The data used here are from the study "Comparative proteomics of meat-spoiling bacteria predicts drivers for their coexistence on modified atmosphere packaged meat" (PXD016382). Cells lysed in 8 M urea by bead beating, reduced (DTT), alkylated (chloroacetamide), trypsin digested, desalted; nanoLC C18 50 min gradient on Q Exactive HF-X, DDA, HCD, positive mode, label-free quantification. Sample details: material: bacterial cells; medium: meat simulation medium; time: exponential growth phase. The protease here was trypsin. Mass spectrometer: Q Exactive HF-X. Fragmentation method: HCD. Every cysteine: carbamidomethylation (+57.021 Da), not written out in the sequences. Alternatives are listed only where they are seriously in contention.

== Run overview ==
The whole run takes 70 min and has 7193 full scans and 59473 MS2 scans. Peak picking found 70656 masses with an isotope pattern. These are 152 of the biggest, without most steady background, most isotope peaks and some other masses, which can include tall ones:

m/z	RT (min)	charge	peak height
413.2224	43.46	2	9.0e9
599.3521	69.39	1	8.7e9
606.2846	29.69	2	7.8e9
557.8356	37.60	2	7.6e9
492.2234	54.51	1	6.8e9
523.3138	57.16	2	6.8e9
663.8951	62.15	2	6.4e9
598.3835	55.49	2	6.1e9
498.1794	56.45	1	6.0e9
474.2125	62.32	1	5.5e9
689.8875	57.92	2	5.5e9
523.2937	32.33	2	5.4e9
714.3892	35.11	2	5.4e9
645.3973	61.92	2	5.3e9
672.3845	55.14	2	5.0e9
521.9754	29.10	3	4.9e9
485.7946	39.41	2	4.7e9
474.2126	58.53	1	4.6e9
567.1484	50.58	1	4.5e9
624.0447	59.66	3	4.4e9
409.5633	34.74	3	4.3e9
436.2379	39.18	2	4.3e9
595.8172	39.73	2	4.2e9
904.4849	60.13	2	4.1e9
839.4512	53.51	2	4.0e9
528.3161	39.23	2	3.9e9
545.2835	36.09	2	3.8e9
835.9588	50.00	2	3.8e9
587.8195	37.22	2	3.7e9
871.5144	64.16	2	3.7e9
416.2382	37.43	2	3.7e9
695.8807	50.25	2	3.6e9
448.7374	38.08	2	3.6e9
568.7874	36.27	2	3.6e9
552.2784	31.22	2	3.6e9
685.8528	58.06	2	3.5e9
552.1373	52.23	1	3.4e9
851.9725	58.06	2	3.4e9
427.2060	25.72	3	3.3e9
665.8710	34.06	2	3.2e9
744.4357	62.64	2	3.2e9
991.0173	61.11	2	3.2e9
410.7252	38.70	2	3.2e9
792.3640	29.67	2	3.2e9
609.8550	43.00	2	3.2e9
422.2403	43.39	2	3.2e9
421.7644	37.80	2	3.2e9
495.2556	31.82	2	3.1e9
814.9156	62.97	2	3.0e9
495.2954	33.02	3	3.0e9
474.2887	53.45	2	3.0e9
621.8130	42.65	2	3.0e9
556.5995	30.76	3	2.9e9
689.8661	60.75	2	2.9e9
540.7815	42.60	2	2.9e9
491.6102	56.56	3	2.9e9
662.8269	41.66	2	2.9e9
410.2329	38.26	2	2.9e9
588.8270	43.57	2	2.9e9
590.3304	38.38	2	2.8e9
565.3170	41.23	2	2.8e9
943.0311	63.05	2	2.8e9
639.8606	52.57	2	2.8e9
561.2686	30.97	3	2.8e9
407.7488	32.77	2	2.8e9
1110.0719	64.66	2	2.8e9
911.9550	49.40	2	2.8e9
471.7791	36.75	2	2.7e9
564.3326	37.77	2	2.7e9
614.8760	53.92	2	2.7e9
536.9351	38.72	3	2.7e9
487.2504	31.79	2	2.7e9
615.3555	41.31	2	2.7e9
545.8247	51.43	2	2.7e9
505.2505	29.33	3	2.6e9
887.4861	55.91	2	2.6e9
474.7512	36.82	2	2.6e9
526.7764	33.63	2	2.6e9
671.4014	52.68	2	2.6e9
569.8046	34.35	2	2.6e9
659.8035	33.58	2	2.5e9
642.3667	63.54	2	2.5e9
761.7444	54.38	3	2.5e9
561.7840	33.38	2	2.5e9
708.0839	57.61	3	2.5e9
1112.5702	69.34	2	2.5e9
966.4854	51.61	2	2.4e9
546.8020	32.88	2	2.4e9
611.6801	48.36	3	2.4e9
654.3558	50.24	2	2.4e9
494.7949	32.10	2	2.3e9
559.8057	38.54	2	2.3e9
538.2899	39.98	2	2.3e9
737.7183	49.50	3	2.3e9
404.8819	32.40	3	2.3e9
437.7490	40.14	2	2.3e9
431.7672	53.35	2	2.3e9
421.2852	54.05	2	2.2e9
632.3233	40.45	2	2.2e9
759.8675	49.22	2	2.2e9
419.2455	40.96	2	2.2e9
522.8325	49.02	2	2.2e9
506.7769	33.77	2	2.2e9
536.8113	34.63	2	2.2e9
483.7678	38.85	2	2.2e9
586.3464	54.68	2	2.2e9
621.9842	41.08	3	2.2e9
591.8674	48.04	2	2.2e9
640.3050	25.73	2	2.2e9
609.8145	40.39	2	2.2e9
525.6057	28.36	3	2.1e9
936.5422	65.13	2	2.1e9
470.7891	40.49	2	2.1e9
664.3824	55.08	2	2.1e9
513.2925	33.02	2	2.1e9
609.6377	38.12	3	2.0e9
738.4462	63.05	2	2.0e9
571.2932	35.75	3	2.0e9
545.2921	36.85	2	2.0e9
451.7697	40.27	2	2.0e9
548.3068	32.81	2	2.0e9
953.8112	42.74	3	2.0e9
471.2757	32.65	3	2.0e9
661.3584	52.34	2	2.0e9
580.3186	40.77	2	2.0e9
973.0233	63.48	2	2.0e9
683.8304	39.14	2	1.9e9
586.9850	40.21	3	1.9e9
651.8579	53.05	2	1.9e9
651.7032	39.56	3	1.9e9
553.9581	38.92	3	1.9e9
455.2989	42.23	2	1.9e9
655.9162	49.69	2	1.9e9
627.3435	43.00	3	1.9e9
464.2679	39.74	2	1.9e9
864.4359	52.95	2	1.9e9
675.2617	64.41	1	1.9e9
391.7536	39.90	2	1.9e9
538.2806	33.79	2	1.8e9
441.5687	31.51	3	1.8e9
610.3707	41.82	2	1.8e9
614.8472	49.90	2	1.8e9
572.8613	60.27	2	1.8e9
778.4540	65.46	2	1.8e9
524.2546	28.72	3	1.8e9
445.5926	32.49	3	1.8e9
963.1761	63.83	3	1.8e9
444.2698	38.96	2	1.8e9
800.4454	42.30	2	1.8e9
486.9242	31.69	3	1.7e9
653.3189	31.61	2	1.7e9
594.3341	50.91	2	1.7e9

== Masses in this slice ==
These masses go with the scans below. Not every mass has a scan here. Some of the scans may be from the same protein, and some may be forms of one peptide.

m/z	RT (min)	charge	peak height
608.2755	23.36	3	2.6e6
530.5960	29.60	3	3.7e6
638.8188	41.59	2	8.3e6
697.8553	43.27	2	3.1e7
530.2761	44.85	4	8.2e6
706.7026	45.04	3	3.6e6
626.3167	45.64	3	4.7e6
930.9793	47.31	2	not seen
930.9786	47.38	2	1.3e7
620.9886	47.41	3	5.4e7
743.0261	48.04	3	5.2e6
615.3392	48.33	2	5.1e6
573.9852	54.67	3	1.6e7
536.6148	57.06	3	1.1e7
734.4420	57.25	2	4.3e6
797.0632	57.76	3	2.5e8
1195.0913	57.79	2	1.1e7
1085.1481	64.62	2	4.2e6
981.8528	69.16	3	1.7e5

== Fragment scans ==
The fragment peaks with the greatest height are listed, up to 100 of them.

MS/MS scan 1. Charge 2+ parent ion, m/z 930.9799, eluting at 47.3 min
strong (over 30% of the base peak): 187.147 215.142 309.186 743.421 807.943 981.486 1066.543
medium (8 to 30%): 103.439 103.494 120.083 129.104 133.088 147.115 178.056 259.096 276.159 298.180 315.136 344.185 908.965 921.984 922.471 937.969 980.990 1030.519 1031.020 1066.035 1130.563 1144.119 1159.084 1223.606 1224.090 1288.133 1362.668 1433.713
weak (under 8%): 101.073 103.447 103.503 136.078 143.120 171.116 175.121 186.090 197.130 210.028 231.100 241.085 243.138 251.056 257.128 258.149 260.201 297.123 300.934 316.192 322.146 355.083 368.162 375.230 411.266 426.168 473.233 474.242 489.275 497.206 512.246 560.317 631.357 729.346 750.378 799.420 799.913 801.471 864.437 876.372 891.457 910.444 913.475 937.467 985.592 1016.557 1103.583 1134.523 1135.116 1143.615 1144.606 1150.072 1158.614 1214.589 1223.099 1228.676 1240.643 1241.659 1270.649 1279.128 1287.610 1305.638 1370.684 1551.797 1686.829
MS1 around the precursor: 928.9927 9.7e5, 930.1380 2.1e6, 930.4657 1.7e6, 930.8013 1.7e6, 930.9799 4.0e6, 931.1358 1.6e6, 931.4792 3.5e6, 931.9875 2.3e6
Ion assignments: 175.121 -> y1, 474.242 -> y4, 801.471 -> y7, 985.592 -> y9, 1228.676 -> y11, 743.421 -> y13^2+, 807.943 -> y14^2+, 876.372 -> b7, 1686.829 -> b15, 799.420 -> y14-17^2+, 1370.684 -> b12-17, 922.471 -> p-17^2+
Shortlist:
#1 MDETRNEALTILNNAR | highly likely, 90%
Probable second peptide in the scan: TLTIAGSDSSGGAGIQADLK, 2+, precursor 931.49. Ions: 147.115 -> y1, 215.142 -> b2, 260.201 -> y2, 316.192 -> b3, 375.230 -> y3, 1016.557 -> y11, 1103.583 -> y12, 1305.638 -> y14, 1362.668 -> y15, 1433.713 -> y16

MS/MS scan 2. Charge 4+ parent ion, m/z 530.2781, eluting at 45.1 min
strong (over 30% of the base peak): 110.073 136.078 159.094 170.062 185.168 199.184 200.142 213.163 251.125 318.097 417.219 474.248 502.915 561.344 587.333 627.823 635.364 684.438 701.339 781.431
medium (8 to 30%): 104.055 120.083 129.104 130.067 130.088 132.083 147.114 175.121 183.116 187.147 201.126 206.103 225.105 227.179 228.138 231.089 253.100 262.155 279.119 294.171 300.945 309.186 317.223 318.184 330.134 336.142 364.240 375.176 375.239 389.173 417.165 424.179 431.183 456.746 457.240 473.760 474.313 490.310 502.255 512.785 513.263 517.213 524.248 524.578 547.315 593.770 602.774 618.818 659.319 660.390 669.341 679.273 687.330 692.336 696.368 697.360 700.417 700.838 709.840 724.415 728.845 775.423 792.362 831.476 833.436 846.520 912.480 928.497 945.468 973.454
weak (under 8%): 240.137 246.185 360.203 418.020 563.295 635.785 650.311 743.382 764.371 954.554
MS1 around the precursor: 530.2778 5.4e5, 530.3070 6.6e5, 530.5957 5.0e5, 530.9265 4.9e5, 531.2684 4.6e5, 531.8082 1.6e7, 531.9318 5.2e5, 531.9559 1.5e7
Ion assignments: 175.121 -> y1, 360.203 -> y3, 474.248 -> y4, 587.333 -> y5, 294.171 -> y5^2+, 700.417 -> y6, 602.774 -> b10^2+, 659.319 -> b11^2+, 709.840 -> b12^2+, 240.137 -> b2-18, 593.770 -> b10-18^2+, 650.311 -> b11-18^2+, 700.838 -> b12-18^2+, 104.055 -> M immonium
Shortlist:
#1 EKMDETRNEALTILNNAR | highly likely, 90%
Probable second peptide in the scan: WM[Oxidation]ENVHDWVISR, 3+, precursor 529.92. Ions: 262.155 -> y2, 375.239 -> y3, 660.390 -> y5, 775.423 -> y6, 912.480 -> y7

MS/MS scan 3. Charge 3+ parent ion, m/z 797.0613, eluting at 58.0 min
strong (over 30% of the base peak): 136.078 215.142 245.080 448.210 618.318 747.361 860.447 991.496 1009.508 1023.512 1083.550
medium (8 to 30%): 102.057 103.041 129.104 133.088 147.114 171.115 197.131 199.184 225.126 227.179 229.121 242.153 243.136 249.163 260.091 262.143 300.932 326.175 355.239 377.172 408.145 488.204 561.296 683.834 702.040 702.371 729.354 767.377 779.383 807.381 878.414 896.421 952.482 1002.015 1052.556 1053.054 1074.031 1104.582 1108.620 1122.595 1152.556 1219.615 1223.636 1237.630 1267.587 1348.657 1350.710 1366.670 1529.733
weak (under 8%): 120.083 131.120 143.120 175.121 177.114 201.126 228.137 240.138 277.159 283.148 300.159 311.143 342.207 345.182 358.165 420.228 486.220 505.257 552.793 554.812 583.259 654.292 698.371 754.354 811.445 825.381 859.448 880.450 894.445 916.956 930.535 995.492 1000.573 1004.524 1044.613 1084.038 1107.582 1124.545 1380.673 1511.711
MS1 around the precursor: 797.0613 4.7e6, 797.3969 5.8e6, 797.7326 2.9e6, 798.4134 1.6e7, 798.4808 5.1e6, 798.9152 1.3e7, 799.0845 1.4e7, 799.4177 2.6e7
Ion assignments: 147.114 -> y1, 262.143 -> y2, 377.172 -> y3, 448.210 -> y4, 561.296 -> y5, 618.318 -> y6, 747.361 -> y7, 860.447 -> y8, 1023.512 -> y9, 1152.556 -> y10, 1267.587 -> y11, 1380.673 -> y12, 1074.031 -> y20^2+, 243.136 -> b2, 825.381 -> b8, 896.421 -> b9, 1009.508 -> b10, 505.257 -> b10^2+, 1122.595 -> b11, 1237.630 -> b12, 1366.670 -> b13, 683.834 -> b13^2+, 1529.733 -> b14, 129.104 -> y1-18, 729.354 -> y7-18, 225.126 -> b2-18, 326.175 -> b3-18, 807.381 -> b8-18, 878.414 -> b9-18, 991.496 -> b10-18, 1104.582 -> b11-18, 552.793 -> b11-18^2+, 1219.615 -> b12-18, 1348.657 -> b13-18, 1511.711 -> b14-18, 102.057 -> a1, 215.142 -> a2, 143.120 -> int GL-28, 171.115 -> int GL, 199.184 -> int LI-28, 201.126 -> int ID-28, 227.179 -> int LI, 229.121 -> int ID, 242.153 -> int GLA, 245.080 -> int DE, 249.163 -> int YI-28, 277.159 -> int YI, 300.159 -> int IEG, 342.207 -> int LID, 358.165 -> int IDE, 408.145 -> int DEY, 136.078 -> Y immonium
Shortlist:
#1 ELTSEGHAALIDEYIEGLADDK | almost certain, 99%

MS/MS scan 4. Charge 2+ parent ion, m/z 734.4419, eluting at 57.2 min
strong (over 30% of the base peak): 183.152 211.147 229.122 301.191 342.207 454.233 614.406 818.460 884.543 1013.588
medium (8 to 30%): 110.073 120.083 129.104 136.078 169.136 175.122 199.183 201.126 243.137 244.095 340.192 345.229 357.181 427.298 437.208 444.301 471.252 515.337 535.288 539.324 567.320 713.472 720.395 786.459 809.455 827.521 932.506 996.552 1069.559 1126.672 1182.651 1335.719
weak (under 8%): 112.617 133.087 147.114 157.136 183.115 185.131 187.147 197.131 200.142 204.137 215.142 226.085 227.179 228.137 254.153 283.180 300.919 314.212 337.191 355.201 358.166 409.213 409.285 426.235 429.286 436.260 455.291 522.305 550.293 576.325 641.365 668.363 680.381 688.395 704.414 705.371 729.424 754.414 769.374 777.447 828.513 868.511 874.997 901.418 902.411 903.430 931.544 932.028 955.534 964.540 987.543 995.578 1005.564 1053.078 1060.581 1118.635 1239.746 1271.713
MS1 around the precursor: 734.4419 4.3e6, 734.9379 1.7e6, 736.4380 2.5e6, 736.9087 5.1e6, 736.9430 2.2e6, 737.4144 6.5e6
Ion assignments: 175.122 -> y1, 345.229 -> y3, 444.301 -> y4, 515.337 -> y5, 614.406 -> y6, 713.472 -> y7, 827.521 -> y8, 884.543 -> y9, 1013.588 -> y10, 1126.672 -> y11, 229.122 -> b2, 342.207 -> b3, 455.291 -> b4, 641.365 -> b6, 995.578 -> y10-18, 996.552 -> y10-17, 201.126 -> a2, 314.212 -> a3, 427.298 -> a4, 228.137 -> int AVG, 471.252 -> int DLIE
Shortlist:
#1 LDLIEGNVVAVGLR | almost certain, 99%

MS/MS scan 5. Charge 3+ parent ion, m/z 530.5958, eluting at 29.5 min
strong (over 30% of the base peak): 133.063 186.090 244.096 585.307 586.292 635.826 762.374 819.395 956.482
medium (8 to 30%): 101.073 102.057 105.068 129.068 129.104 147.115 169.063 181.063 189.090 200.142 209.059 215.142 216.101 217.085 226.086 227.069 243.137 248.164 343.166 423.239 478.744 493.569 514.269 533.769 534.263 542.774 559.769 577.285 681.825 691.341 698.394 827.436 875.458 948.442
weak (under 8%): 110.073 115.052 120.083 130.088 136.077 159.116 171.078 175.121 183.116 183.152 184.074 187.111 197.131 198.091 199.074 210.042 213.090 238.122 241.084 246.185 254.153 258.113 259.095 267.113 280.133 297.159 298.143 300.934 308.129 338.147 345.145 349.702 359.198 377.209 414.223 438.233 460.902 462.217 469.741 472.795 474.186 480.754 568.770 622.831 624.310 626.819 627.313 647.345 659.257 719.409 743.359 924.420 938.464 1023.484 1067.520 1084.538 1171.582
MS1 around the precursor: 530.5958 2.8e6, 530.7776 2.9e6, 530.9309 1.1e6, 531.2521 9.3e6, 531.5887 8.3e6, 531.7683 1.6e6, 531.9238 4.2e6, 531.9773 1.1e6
Ion assignments: 175.121 -> y1, 423.239 -> y7^2+, 480.754 -> y8^2+, 624.310 -> y11^2+, 681.825 -> y12^2+, 343.166 -> b3, 585.307 -> y5-17, 200.142 -> a2, 102.057 -> E immonium
Shortlist:
#1 NIDSAEN[Deamidated]SRIEANR | less likely, 35%

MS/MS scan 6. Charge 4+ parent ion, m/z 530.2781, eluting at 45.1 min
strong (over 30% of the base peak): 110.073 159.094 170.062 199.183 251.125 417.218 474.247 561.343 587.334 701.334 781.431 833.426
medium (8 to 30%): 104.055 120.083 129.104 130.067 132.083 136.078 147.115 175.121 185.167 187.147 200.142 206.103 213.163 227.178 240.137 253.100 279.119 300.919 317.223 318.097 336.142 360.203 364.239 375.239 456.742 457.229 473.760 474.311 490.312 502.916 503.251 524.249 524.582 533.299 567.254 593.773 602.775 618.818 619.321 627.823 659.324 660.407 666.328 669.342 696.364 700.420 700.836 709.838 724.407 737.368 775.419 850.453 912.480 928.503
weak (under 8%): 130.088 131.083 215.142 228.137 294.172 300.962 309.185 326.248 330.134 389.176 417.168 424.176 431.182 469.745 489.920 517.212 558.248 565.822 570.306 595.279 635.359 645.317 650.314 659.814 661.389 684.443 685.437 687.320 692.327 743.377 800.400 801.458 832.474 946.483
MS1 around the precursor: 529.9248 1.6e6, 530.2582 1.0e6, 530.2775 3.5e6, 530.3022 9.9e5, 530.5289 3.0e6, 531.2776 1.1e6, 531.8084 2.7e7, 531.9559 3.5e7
The same precursor as scan 2 and at about the same time. Recurring here: that scan's b11^2+, b12^2+, y1, y3, y4, y5, y5^2+ and y6.
Ion assignments: 175.121 -> y1, 360.203 -> y3, 474.247 -> y4, 587.334 -> y5, 294.172 -> y5^2+, 700.420 -> y6, 801.458 -> y7, 567.254 -> b9^2+, 602.775 -> b10^2+, 659.324 -> b11^2+, 709.838 -> b12^2+, 570.306 -> y5-17, 240.137 -> b2-18, 558.248 -> b9-18^2+, 593.773 -> b10-18^2+, 650.314 -> b11-18^2+, 700.836 -> b12-18^2+, 701.334 -> b12-17^2+, 104.055 -> M immonium
Shortlist:
#1 EKMDETRNEALTILNNAR | highly likely, 90%
Probable second peptide in the scan: WM[Oxidation]ENVHDWVISR, 3+, precursor 529.92. Ions: 375.239 -> y3, 474.311 -> y4, 775.419 -> y6, 912.480 -> y7

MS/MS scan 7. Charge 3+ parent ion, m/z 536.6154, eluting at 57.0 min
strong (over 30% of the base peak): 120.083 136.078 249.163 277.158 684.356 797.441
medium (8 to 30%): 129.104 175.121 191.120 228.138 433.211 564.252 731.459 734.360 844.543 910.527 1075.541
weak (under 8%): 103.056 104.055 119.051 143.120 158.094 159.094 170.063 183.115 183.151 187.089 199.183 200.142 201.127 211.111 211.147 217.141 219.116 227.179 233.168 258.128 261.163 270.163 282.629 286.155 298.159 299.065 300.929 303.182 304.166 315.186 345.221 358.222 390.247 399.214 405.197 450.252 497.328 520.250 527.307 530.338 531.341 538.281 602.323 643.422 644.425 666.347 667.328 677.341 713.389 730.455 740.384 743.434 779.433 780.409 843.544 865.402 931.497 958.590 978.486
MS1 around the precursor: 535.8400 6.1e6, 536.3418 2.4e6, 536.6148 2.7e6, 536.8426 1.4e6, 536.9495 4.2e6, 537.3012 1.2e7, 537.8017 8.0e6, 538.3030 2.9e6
Ion assignments: 175.121 -> y1, 304.166 -> y2, 433.211 -> y3, 564.252 -> y4, 282.629 -> y4^2+, 677.341 -> y5, 734.360 -> y6, 865.402 -> y7, 978.486 -> y8, 1075.541 -> y9, 602.323 -> y10^2+, 219.116 -> b2, 405.197 -> b3, 743.434 -> b6, 931.497 -> b8, 158.094 -> y1-17, 286.155 -> y2-18, 191.120 -> a2, 399.214 -> int PLMG, 104.055 -> M immonium, 120.083 -> F immonium, 159.094 -> W immonium
Shortlist:
#1 FAWKPLMGIMEER | almost certain, 99%
Probable second peptide in the scan: YLLFSFQR, 2+, precursor 537.30. Ions: 277.158 -> b2, 303.182 -> y2, 390.247 -> b3, 450.252 -> y3, 684.356 -> y5, 797.441 -> y6, 910.527 -> y7

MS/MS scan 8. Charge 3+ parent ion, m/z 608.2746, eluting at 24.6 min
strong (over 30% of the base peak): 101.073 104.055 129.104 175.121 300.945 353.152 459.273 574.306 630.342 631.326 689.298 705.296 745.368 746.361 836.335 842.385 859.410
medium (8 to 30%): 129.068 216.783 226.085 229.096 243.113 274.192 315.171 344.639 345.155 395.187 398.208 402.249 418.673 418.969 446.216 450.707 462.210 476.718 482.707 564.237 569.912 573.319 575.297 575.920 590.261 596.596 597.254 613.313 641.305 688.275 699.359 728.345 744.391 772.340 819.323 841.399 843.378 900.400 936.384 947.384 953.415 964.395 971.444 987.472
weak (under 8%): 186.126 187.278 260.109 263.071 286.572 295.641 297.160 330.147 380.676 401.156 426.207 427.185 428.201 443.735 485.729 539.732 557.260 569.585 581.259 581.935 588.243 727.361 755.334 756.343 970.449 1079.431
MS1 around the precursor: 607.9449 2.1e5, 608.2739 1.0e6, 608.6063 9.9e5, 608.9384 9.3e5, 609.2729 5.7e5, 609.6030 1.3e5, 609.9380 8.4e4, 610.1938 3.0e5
Ion assignments: none made
Shortlist: no reliable match

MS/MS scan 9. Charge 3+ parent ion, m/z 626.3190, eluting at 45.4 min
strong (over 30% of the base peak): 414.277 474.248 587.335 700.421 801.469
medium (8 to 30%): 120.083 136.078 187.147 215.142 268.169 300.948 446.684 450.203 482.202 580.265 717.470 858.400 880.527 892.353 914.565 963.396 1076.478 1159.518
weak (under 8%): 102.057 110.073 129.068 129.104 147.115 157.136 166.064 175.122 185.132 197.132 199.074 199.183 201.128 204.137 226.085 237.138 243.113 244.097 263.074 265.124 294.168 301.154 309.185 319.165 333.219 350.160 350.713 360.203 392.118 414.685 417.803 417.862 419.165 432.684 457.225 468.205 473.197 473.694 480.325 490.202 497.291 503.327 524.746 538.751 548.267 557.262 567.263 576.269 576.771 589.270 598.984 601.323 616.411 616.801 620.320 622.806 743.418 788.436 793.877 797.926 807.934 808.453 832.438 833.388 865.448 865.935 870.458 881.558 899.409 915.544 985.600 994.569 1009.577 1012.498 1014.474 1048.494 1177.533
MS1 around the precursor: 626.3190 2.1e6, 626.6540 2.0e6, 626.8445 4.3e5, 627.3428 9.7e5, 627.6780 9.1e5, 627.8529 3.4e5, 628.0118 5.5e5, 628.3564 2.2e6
Compared with scan 1, this peptide measures about 15.99 Da heavier. The peaks in common include that scan's y1, y4, y7, y9, y13^2+ and y14^2+. Moved by the same mass: scan 1's b7 to 892.353.
Ion assignments: 175.122 -> y1, 360.203 -> y3, 474.248 -> y4, 587.335 -> y5, 294.168 -> y5^2+, 700.421 -> y6, 350.713 -> y6^2+, 801.469 -> y7, 914.565 -> y8, 985.600 -> y9, 743.418 -> y13^2+, 807.934 -> y14^2+, 865.448 -> y15^2+, 263.074 -> b2, 392.118 -> b3, 892.353 -> b7, 446.684 -> b7^2+, 963.396 -> b8, 482.202 -> b8^2+, 1076.478 -> b9, 538.751 -> b9^2+, 1177.533 -> b10, 589.270 -> b10^2+, 457.225 -> y4-17, 199.074 -> b2-64, 473.197 -> b8-18^2+, 473.694 -> b8-17^2+, 1159.518 -> b10-18, 580.265 -> b10-18^2+, 1048.494 -> a9, 620.320 -> p-18^3+, 157.136 -> int AL-28, 185.132 -> int AL, 187.147 -> int LT-28, 197.132 -> int LT-18, 215.142 -> int LT, 226.085 -> int NE-18, 244.097 -> int NE, 102.057 -> E immonium
Shortlist:
#1 M[Oxidation]DETRNEALTILNNAR | almost certain, 99%

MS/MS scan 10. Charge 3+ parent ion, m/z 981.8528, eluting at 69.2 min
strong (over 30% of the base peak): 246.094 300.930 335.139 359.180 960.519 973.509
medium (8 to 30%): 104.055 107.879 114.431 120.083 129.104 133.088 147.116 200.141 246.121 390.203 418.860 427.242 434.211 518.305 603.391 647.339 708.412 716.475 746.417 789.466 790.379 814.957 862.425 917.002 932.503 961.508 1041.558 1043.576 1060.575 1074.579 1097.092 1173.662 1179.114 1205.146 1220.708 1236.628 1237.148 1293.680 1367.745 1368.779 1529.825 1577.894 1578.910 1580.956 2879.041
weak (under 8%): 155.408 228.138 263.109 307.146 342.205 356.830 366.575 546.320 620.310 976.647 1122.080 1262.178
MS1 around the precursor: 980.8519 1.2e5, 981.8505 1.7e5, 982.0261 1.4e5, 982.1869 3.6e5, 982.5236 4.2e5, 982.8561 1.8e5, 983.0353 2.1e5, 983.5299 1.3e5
Ion assignments: 147.116 -> y1, 603.391 -> y5, 716.475 -> y6, 976.647 -> y8, 546.320 -> y9^2+, 1220.708 -> y10, 1367.745 -> y11, 1577.894 -> y13, 789.466 -> y13^2+, 1041.558 -> y17^2+, 1179.114 -> y19^2+, 1236.628 -> y20^2+, 246.094 -> b2, 359.180 -> b3, 862.425 -> b7, 129.104 -> y1-18, 1097.092 -> y18-17^2+, 960.519 -> p-64^3+, 342.205 -> int LID, 104.055 -> M immonium, 120.083 -> F immonium, 1578.910 -> y13 13C
Shortlist:
#1 MNLIDFQTQQM[Oxidation]PLFEDFLINTLKK | almost certain, 99%

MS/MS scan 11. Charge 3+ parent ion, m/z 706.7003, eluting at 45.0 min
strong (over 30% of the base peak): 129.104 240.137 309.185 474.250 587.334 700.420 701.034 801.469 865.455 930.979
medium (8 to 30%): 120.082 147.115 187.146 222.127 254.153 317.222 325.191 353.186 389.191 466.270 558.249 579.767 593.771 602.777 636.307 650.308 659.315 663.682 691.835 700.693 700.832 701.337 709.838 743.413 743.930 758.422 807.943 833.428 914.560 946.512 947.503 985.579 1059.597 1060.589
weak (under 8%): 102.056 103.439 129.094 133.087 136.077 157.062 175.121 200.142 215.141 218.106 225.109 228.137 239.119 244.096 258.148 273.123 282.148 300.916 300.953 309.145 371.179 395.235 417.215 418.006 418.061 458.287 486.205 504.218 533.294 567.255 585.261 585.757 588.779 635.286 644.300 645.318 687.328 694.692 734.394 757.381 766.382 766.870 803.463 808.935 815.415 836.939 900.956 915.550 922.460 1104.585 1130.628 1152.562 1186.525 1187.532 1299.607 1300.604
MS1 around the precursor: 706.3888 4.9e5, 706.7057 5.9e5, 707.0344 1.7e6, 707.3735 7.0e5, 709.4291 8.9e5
Same neutral mass as scan 2, in a different charge state and at about the same time. Recurring here: scan 2's b10^2+, b11^2+, b12^2+, y1, y4, y5 and y6.
Ion assignments: 175.121 -> y1, 474.250 -> y4, 587.334 -> y5, 700.420 -> y6, 801.469 -> y7, 914.560 -> y8, 743.413 -> y13^2+, 807.943 -> y14^2+, 865.455 -> y15^2+, 930.979 -> y16^2+, 663.682 -> y17^3+, 258.148 -> b2, 389.191 -> b3, 504.218 -> b4, 567.255 -> b9^2+, 602.777 -> b10^2+, 659.315 -> b11^2+, 709.838 -> b12^2+, 766.382 -> b13^2+, 922.460 -> y16-17^2+, 240.137 -> b2-18, 371.179 -> b3-18, 486.205 -> b4-18, 244.096 -> b4-17^2+, 558.249 -> b9-18^2+, 1186.525 -> b10-18, 593.771 -> b10-18^2+, 1299.607 -> b11-18, 1300.604 -> b11-17, 650.308 -> b11-18^2+, 700.832 -> b12-18^2+, 701.337 -> b12-17^2+, 757.381 -> b13-18^2+, 102.056 -> a1, 700.693 -> p-18^3+, 701.034 -> p-17^3+, 187.146 -> int LT-28, 200.142 -> int LN-28, 215.141 -> int LT, 228.137 -> int LN, 1187.532 -> b10-18 13C
Shortlist:
#1 EKMDETRNEALTILNNAR | almost certain, 99%

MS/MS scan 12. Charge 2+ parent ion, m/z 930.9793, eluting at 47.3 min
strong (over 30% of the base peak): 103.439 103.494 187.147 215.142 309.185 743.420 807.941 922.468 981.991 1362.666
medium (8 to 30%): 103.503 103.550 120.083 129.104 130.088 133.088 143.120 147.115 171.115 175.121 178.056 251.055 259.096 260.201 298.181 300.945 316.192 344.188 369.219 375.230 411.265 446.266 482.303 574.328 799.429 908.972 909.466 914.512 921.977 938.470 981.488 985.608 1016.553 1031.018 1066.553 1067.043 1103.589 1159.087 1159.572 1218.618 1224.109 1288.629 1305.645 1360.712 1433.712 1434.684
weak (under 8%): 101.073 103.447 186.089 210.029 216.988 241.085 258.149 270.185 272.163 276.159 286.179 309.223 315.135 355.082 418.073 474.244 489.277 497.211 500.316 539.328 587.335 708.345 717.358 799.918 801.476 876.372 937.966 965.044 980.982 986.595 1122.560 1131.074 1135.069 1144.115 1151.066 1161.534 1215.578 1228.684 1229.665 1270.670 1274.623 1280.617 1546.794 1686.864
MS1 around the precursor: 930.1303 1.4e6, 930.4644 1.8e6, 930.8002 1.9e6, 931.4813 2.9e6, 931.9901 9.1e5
The same precursor as scan 1 and at about the same time. The peaks in common include scan 1's b7, y1, y4, y7, y11, y13^2+ and y14^2+.
Ion assignments: 175.121 -> y1, 474.244 -> y4, 587.335 -> y5, 801.476 -> y7, 1228.684 -> y11, 743.420 -> y13^2+, 807.941 -> y14^2+, 876.372 -> b7, 1161.534 -> b10, 1274.623 -> b11, 799.429 -> y14-17^2+, 921.977 -> p-18^2+, 922.468 -> p-17^2+
Shortlist:
#1 MDETRNEALTILNNAR | highly likely, 90%
Probable second peptide in the scan: TLTIAGSDSSGGAGIQADLK, 2+, precursor 931.49. Ions: 147.115 -> y1, 215.142 -> b2, 260.201 -> y2, 316.192 -> b3, 375.230 -> y3, 446.266 -> y4, 500.316 -> b5, 574.328 -> y5, 1016.553 -> y11, 1103.589 -> y12, 1218.618 -> y13, 1305.645 -> y14, 1362.666 -> y15, 1433.712 -> y16, 1546.794 -> y17

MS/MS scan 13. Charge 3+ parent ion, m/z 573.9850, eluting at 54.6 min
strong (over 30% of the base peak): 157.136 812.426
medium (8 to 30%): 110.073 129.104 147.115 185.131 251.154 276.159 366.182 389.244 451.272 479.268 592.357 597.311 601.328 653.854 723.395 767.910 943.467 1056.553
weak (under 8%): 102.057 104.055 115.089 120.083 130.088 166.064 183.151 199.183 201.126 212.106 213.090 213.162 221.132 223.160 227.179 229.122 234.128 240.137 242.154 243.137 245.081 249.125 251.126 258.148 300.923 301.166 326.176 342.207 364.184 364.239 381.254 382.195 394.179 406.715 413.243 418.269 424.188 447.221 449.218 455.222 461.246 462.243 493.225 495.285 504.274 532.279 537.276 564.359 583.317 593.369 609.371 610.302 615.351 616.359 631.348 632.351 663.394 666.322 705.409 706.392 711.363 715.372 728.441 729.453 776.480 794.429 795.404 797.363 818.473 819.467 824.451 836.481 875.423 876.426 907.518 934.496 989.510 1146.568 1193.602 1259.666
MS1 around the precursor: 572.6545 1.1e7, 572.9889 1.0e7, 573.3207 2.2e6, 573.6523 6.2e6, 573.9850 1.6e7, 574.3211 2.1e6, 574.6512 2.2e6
Ion assignments: 147.115 -> y1, 276.159 -> y2, 389.244 -> y3, 504.274 -> y4, 601.328 -> y5, 301.166 -> y5^2+, 715.372 -> y6, 812.426 -> y7, 406.715 -> y7^2+, 943.467 -> y8, 1056.553 -> y9, 1193.602 -> y10, 597.311 -> y10^2+, 653.854 -> y11^2+, 711.363 -> y12^2+, 767.910 -> y13^2+, 824.451 -> y14^2+, 185.131 -> b2, 413.243 -> b4, 663.394 -> b6, 776.480 -> b7, 907.518 -> b8, 129.104 -> y1-18, 130.088 -> y1-17, 258.148 -> y2-18, 583.317 -> y5-18, 795.404 -> y7-17, 157.136 -> a2, 199.183 -> int LI-28, 201.126 -> int ID-28, 212.106 -> int PN, 213.090 -> int PD, 223.160 -> int IH-28, 227.179 -> int LI, 229.122 -> int ID, 243.137 -> int IE, 251.154 -> int IH, 326.176 -> int PDI, 342.207 -> int LID, 364.239 -> int IHL, 366.182 -> int DIH, 382.195 -> int HLM, 424.188 -> int PNPD, 455.222 -> int PDIE, 479.268 -> int IDIH, 537.276 -> int PNPDI, 666.322 -> int PNPDIE, 102.057 -> E immonium, 104.055 -> M immonium, 110.073 -> H immonium
Shortlist:
#1 ALIDIHLMPNPDIEK at M+1 | almost certain, 99%

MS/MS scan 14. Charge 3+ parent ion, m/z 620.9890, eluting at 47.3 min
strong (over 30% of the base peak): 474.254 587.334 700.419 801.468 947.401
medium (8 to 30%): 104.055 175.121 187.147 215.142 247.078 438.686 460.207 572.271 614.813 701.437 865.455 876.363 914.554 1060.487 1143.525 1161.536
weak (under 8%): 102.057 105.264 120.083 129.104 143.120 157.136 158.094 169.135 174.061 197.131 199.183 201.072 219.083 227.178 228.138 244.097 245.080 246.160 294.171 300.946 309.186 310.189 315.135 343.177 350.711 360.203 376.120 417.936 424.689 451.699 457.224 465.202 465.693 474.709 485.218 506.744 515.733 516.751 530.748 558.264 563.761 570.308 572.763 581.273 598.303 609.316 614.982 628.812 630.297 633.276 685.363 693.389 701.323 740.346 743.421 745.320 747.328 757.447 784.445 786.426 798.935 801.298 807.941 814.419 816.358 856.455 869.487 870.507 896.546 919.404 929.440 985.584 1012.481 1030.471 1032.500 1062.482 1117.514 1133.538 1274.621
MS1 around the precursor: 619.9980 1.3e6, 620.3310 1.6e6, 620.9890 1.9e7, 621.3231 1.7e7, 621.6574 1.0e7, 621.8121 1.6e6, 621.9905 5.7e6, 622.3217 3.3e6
The same neutral mass as scan 1, in a different charge state and at about the same time. Shared peaks include scan 1's b7, y1, y7, y9, y13^2+ and y14^2+.
Ion assignments: 175.121 -> y1, 246.160 -> y2, 360.203 -> y3, 587.334 -> y5, 294.171 -> y5^2+, 700.419 -> y6, 350.711 -> y6^2+, 801.468 -> y7, 914.554 -> y8, 985.584 -> y9, 743.421 -> y13^2+, 807.941 -> y14^2+, 865.455 -> y15^2+, 247.078 -> b2, 376.120 -> b3, 633.276 -> b5, 876.363 -> b7, 438.686 -> b7^2+, 947.401 -> b8, 1060.487 -> b9, 530.748 -> b9^2+, 1161.536 -> b10, 581.273 -> b10^2+, 1274.621 -> b11, 158.094 -> y1-17, 343.177 -> y3-17, 457.224 -> y4-17, 570.308 -> y5-17, 784.445 -> y7-17, 896.546 -> y8-18, 798.935 -> y14-18^2+, 856.455 -> y15-18^2+, 465.202 -> b8-18^2+, 465.693 -> b8-17^2+, 1143.525 -> b10-18, 572.271 -> b10-18^2+, 572.763 -> b10-17^2+, 628.812 -> b11-18^2+, 219.083 -> a2, 919.404 -> a8, 1133.538 -> a10, 614.982 -> p-18^3+, 187.147 -> int LT-28, 197.131 -> int LT-18, 199.183 -> int IL-28, 215.142 -> int LT, 227.178 -> int IL, 228.138 -> int LN, 244.097 -> int NE, 245.080 -> int DE, 315.135 -> int NEA, 102.057 -> E immonium, 104.055 -> M immonium
Shortlist:
#1 MDETRNEALTILNNAR | almost certain, 99%

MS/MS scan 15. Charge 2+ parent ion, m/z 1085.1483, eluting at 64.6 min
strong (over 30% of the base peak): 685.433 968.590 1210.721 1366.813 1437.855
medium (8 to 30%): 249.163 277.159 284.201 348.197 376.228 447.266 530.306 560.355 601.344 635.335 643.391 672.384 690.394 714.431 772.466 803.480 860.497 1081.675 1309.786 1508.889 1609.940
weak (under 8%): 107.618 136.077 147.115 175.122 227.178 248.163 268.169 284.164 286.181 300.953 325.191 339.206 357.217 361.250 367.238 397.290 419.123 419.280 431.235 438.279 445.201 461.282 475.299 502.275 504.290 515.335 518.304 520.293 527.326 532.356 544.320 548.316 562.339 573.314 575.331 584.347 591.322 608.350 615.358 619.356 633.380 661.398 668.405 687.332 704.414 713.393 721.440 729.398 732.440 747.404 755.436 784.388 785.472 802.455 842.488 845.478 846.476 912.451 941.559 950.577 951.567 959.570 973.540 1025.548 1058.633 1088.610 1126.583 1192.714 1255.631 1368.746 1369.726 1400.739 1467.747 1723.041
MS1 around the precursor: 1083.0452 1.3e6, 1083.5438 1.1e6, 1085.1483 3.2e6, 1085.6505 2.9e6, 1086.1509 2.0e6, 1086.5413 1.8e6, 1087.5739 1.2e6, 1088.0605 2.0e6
Ion assignments: 147.115 -> y1, 248.163 -> y2, 361.250 -> y3, 475.299 -> y4, 685.433 -> y6, 772.466 -> y7, 968.590 -> y9, 1081.675 -> y10, 1210.721 -> y11, 1309.786 -> y12, 1366.813 -> y13, 1437.855 -> y14, 1508.889 -> y15, 1609.940 -> y16, 277.159 -> b2, 376.228 -> b3, 447.266 -> b4, 560.355 -> b5, 661.398 -> b6, 732.440 -> b7, 803.480 -> b8, 860.497 -> b9, 959.570 -> b10, 1088.610 -> b11, 668.405 -> y6-17, 755.436 -> y7-17, 950.577 -> y9-18, 951.567 -> y9-17, 1192.714 -> y11-18, 643.391 -> b6-18, 714.431 -> b7-18, 785.472 -> b8-18, 842.488 -> b9-18, 941.559 -> b10-18, 249.163 -> a2, 532.356 -> a5, 268.169 -> int ALT-18, 284.164 -> int PVS, 284.201 -> int IVA, 286.181 -> int ALT, 325.191 -> int PLN, 357.217 -> int ALTA, 438.279 -> int PLNL, 608.350 -> int PVSPLN, 136.077 -> Y immonium
Shortlist:
#1 YIVALTAAGVEIPVSPLNLTK | almost certain, 99%

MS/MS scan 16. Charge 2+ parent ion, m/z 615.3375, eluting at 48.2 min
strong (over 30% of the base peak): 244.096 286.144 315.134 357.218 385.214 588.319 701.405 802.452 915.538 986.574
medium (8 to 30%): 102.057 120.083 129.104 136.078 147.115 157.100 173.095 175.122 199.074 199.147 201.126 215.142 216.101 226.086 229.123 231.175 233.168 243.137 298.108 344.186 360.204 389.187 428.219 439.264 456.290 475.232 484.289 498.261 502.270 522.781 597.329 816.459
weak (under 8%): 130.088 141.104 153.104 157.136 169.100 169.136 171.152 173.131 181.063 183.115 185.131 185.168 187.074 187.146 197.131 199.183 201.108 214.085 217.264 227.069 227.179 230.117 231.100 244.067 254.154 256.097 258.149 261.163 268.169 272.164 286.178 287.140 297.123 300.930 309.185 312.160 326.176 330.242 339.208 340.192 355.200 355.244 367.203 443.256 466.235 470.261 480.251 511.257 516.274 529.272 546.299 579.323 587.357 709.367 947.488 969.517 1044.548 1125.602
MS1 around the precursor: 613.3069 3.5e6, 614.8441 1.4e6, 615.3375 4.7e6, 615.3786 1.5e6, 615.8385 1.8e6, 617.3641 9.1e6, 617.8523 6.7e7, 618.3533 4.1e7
Ion assignments: 175.122 -> y1, 360.204 -> y3, 475.232 -> y4, 588.319 -> y5, 701.405 -> y6, 802.452 -> y7, 915.538 -> y8, 986.574 -> y9, 244.096 -> b2, 315.134 -> b3, 428.219 -> b4, 529.272 -> b5, 226.086 -> b2-18, 227.069 -> b2-17, 297.123 -> b3-18, 298.108 -> b3-17, 511.257 -> b5-18, 216.101 -> a2, 287.140 -> a3, 157.136 -> int AL-28, 185.131 -> int AL, 187.146 -> int LT-28, 197.131 -> int LT-18, 199.183 -> int IL-28, 201.126 -> int LN[Deamidated]-28, 215.142 -> int LT, 227.179 -> int IL, 229.123 -> int LN[Deamidated], 268.169 -> int ALT-18, 286.178 -> int ALT, 443.256 -> int TILN[Deamidated], 102.057 -> E immonium
Shortlist:
#1 NEALTILN[Deamidated]NAR | almost certain, 98%

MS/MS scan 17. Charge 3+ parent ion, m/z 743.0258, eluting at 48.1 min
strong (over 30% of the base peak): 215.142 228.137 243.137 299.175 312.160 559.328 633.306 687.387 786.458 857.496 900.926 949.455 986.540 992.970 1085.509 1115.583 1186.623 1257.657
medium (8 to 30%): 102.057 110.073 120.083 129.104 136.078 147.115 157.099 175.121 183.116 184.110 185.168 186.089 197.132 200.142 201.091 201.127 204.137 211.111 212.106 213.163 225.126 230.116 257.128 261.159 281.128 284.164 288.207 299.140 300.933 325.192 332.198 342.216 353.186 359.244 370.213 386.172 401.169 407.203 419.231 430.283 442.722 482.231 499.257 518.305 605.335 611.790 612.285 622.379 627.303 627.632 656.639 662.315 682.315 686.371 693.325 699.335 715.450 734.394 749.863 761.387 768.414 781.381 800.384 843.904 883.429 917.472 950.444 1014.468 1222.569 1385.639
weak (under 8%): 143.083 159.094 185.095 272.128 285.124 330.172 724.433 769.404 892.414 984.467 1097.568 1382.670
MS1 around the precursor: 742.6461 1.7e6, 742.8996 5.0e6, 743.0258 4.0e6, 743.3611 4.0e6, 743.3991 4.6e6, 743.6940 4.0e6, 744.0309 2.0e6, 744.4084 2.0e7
Ion assignments: 147.115 -> y1, 204.137 -> y2, 261.159 -> y3, 332.198 -> y4, 419.231 -> y5, 518.305 -> y6, 605.335 -> y7, 883.429 -> y9, 1014.468 -> y10, 1085.509 -> y11, 1222.569 -> y12, 611.790 -> y12^2+, 1385.639 -> y13, 693.325 -> y13^2+, 749.863 -> y14^2+, 800.384 -> y15^2+, 843.904 -> y16^2+, 900.926 -> y17^2+, 949.455 -> y18^2+, 633.306 -> y18^3+, 992.970 -> y19^2+, 662.315 -> y19^3+, 243.137 -> b2, 330.172 -> b3, 129.104 -> y1-18, 892.414 -> y17-17^2+, 984.467 -> y19-17^2+, 225.126 -> b2-18, 312.160 -> b3-18, 102.057 -> a1, 215.142 -> a2, 186.089 -> int AGG, 281.128 -> int SPN-18, 299.140 -> int SPN, 386.172 -> int SPNS, 110.073 -> H immonium, 136.078 -> Y immonium
Shortlist:
#1 ELSPNSTLYHAMDYSVSAGGK | almost certain, 99%
Probable second peptide in the scan: LNAAEEAVQEAAIR, 2+, precursor 742.90. Ions: 175.121 -> y1, 228.137 -> b2, 288.207 -> y2, 299.175 -> b3, 359.244 -> y3, 370.213 -> b4, 430.283 -> y4, 499.257 -> b5, 559.328 -> y5, 687.387 -> y6, 786.458 -> y7, 857.496 -> y8, 986.540 -> y9, 1115.583 -> y10, 1186.623 -> y11, 1257.657 -> y12

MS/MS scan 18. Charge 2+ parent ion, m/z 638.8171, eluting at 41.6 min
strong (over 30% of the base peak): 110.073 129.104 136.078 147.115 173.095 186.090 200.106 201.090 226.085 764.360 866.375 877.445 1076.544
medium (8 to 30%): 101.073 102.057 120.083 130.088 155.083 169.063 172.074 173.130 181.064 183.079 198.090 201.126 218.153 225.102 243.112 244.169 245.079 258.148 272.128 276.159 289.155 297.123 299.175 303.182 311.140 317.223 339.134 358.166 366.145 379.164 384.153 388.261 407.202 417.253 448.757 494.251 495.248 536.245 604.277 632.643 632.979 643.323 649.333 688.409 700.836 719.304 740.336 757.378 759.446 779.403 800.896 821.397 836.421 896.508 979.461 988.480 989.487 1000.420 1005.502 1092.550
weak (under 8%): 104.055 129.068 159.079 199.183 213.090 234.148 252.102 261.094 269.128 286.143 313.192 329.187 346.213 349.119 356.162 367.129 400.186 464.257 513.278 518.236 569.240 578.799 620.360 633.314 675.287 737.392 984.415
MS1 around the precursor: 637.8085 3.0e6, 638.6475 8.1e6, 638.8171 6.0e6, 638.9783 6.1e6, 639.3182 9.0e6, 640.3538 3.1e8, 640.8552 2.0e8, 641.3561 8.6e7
Ion assignments: 147.115 -> y1, 276.159 -> y2, 407.202 -> y3, 536.245 -> y4, 649.333 -> y5, 764.360 -> y6, 877.445 -> y7, 1005.502 -> y8, 1076.544 -> y9, 201.090 -> b2, 272.128 -> b3, 400.186 -> b4, 513.278 -> b5, 129.104 -> y1-18, 130.088 -> y1-17, 258.148 -> y2-18, 518.236 -> y4-18, 988.480 -> y8-17, 494.251 -> y8-18^2+, 183.079 -> b2-18, 173.095 -> a2, 313.192 -> int AQL, 358.166 -> int DIE, 101.073 -> Q immonium, 102.057 -> E immonium, 104.055 -> M immonium, 989.487 -> y8-17 13C
Shortlist:
#1 AEAQLDIEMEK | almost certain, 99%

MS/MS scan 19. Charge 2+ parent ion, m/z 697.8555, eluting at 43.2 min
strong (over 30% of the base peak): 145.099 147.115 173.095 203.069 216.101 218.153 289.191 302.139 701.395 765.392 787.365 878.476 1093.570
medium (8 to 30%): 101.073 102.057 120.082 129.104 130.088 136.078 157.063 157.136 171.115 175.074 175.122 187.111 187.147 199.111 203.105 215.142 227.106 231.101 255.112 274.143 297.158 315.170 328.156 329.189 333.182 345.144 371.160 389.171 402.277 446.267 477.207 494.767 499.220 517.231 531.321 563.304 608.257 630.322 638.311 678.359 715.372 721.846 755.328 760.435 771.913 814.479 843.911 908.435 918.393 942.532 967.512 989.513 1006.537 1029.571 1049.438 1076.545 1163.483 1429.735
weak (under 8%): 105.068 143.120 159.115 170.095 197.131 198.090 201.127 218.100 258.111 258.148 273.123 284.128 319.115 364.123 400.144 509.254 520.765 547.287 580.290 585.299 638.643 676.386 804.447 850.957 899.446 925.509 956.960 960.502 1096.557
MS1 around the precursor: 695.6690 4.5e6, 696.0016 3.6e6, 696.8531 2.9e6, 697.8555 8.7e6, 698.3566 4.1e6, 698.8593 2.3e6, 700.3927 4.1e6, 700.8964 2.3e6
Ion assignments: 147.115 -> y1, 218.153 -> y2, 289.191 -> y3, 402.277 -> y4, 531.321 -> y5, 678.359 -> y6, 765.392 -> y7, 878.476 -> y8, 1006.537 -> y9, 1093.570 -> y10, 547.287 -> y10^2+, 203.069 -> b2, 302.139 -> b3, 389.171 -> b4, 517.231 -> b5, 630.322 -> b6, 129.104 -> y1-18, 130.088 -> y1-17, 201.127 -> y2-17, 701.395 -> y7-64, 814.479 -> y8-64, 942.532 -> y9-64, 989.513 -> y9-17, 494.767 -> y9-18^2+, 1029.571 -> y10-64, 1076.545 -> y10-17, 284.128 -> b3-18, 371.160 -> b4-18, 499.220 -> b5-18, 175.074 -> a2, 274.143 -> a3, 159.115 -> int VS-28, 187.111 -> int VS, 198.090 -> int SQ-18, 216.101 -> int SQ, 297.158 -> int VSQ-18, 315.170 -> int VSQ, 329.189 -> int SQL, 364.123 -> int SM[Oxidation]E, 477.207 -> int LSM[Oxidation]E, 101.073 -> Q immonium, 102.057 -> E immonium
Shortlist:
#1 SDVSQLSM[Oxidation]EIAAK | almost certain, 99%

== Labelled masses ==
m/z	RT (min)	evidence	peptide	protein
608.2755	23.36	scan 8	no label	-
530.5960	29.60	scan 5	NIDSAEN[Deamidated]SRIEANR (only a guess)	atpF, if the peptide is right
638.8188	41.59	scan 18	AEAQLDIEMEK	atpF
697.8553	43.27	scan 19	SDVSQLSM[Oxidation]EIAAK	atpF
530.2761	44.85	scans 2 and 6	EKMDETRNEALTILNNAR	atpF
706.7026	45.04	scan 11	EKMDETRNEALTILNNAR	atpF
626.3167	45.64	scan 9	M[Oxidation]DETRNEALTILNNAR	atpF
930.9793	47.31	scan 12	MDETRNEALTILNNAR	atpF
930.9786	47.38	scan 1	MDETRNEALTILNNAR	atpF
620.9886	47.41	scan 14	MDETRNEALTILNNAR	atpF
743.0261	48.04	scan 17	ELSPNSTLYHAMDYSVSAGGK	Farnesyl diphosphate synthase (A0A7Z8G3A2)
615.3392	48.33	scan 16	NEALTILN[Deamidated]NAR	atpF
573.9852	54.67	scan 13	ALIDIHLMPNPDIEK at M+1	Mechanosensitive ion channel family protein (A0A2R8A1Q8)
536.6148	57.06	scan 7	FAWKPLMGIMEER	atpF
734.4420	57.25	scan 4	LDLIEGNVVAVGLR	Mechanosensitive ion channel family protein (A0A2R8A1Q8)
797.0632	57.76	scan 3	ELTSEGHAALIDEYIEGLADDK	atpF
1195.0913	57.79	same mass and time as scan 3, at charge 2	ELTSEGHAALIDEYIEGLADDK	atpF
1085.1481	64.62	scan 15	YIVALTAAGVEIPVSPLNLTK	Mechanosensitive ion channel family protein (A0A2R8A1Q8)
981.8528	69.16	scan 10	MNLIDFQTQQM[Oxidation]PLFEDFLINTLKK	Farnesyl diphosphate synthase (A0A7Z8G3A2)

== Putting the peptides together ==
- Scans 1, 2, 3, 6, 7, 9, 11, 12, 14, 16, 18 and 19: 7 peptides of ATP synthase subunit b (atpF, A0A4R9CM30). These scans cover residues 32-44, 71-88, 111-121, 130-142 and 147-168 of its 168 residues. Scan 5 may belong here too.
- Scans 4, 13 and 15: 3 peptides of Mechanosensitive ion channel family protein (CKN69_12850, A0A2R8A1Q8). These scans cover residues 159-172, 204-218 and 278-298 of its 298 residues.
- Scans 10 and 17: 2 peptides of Farnesyl diphosphate synthase (CKN69_12615, A0A7Z8G3A2). These scans cover residues 1-45 of its 296 residues.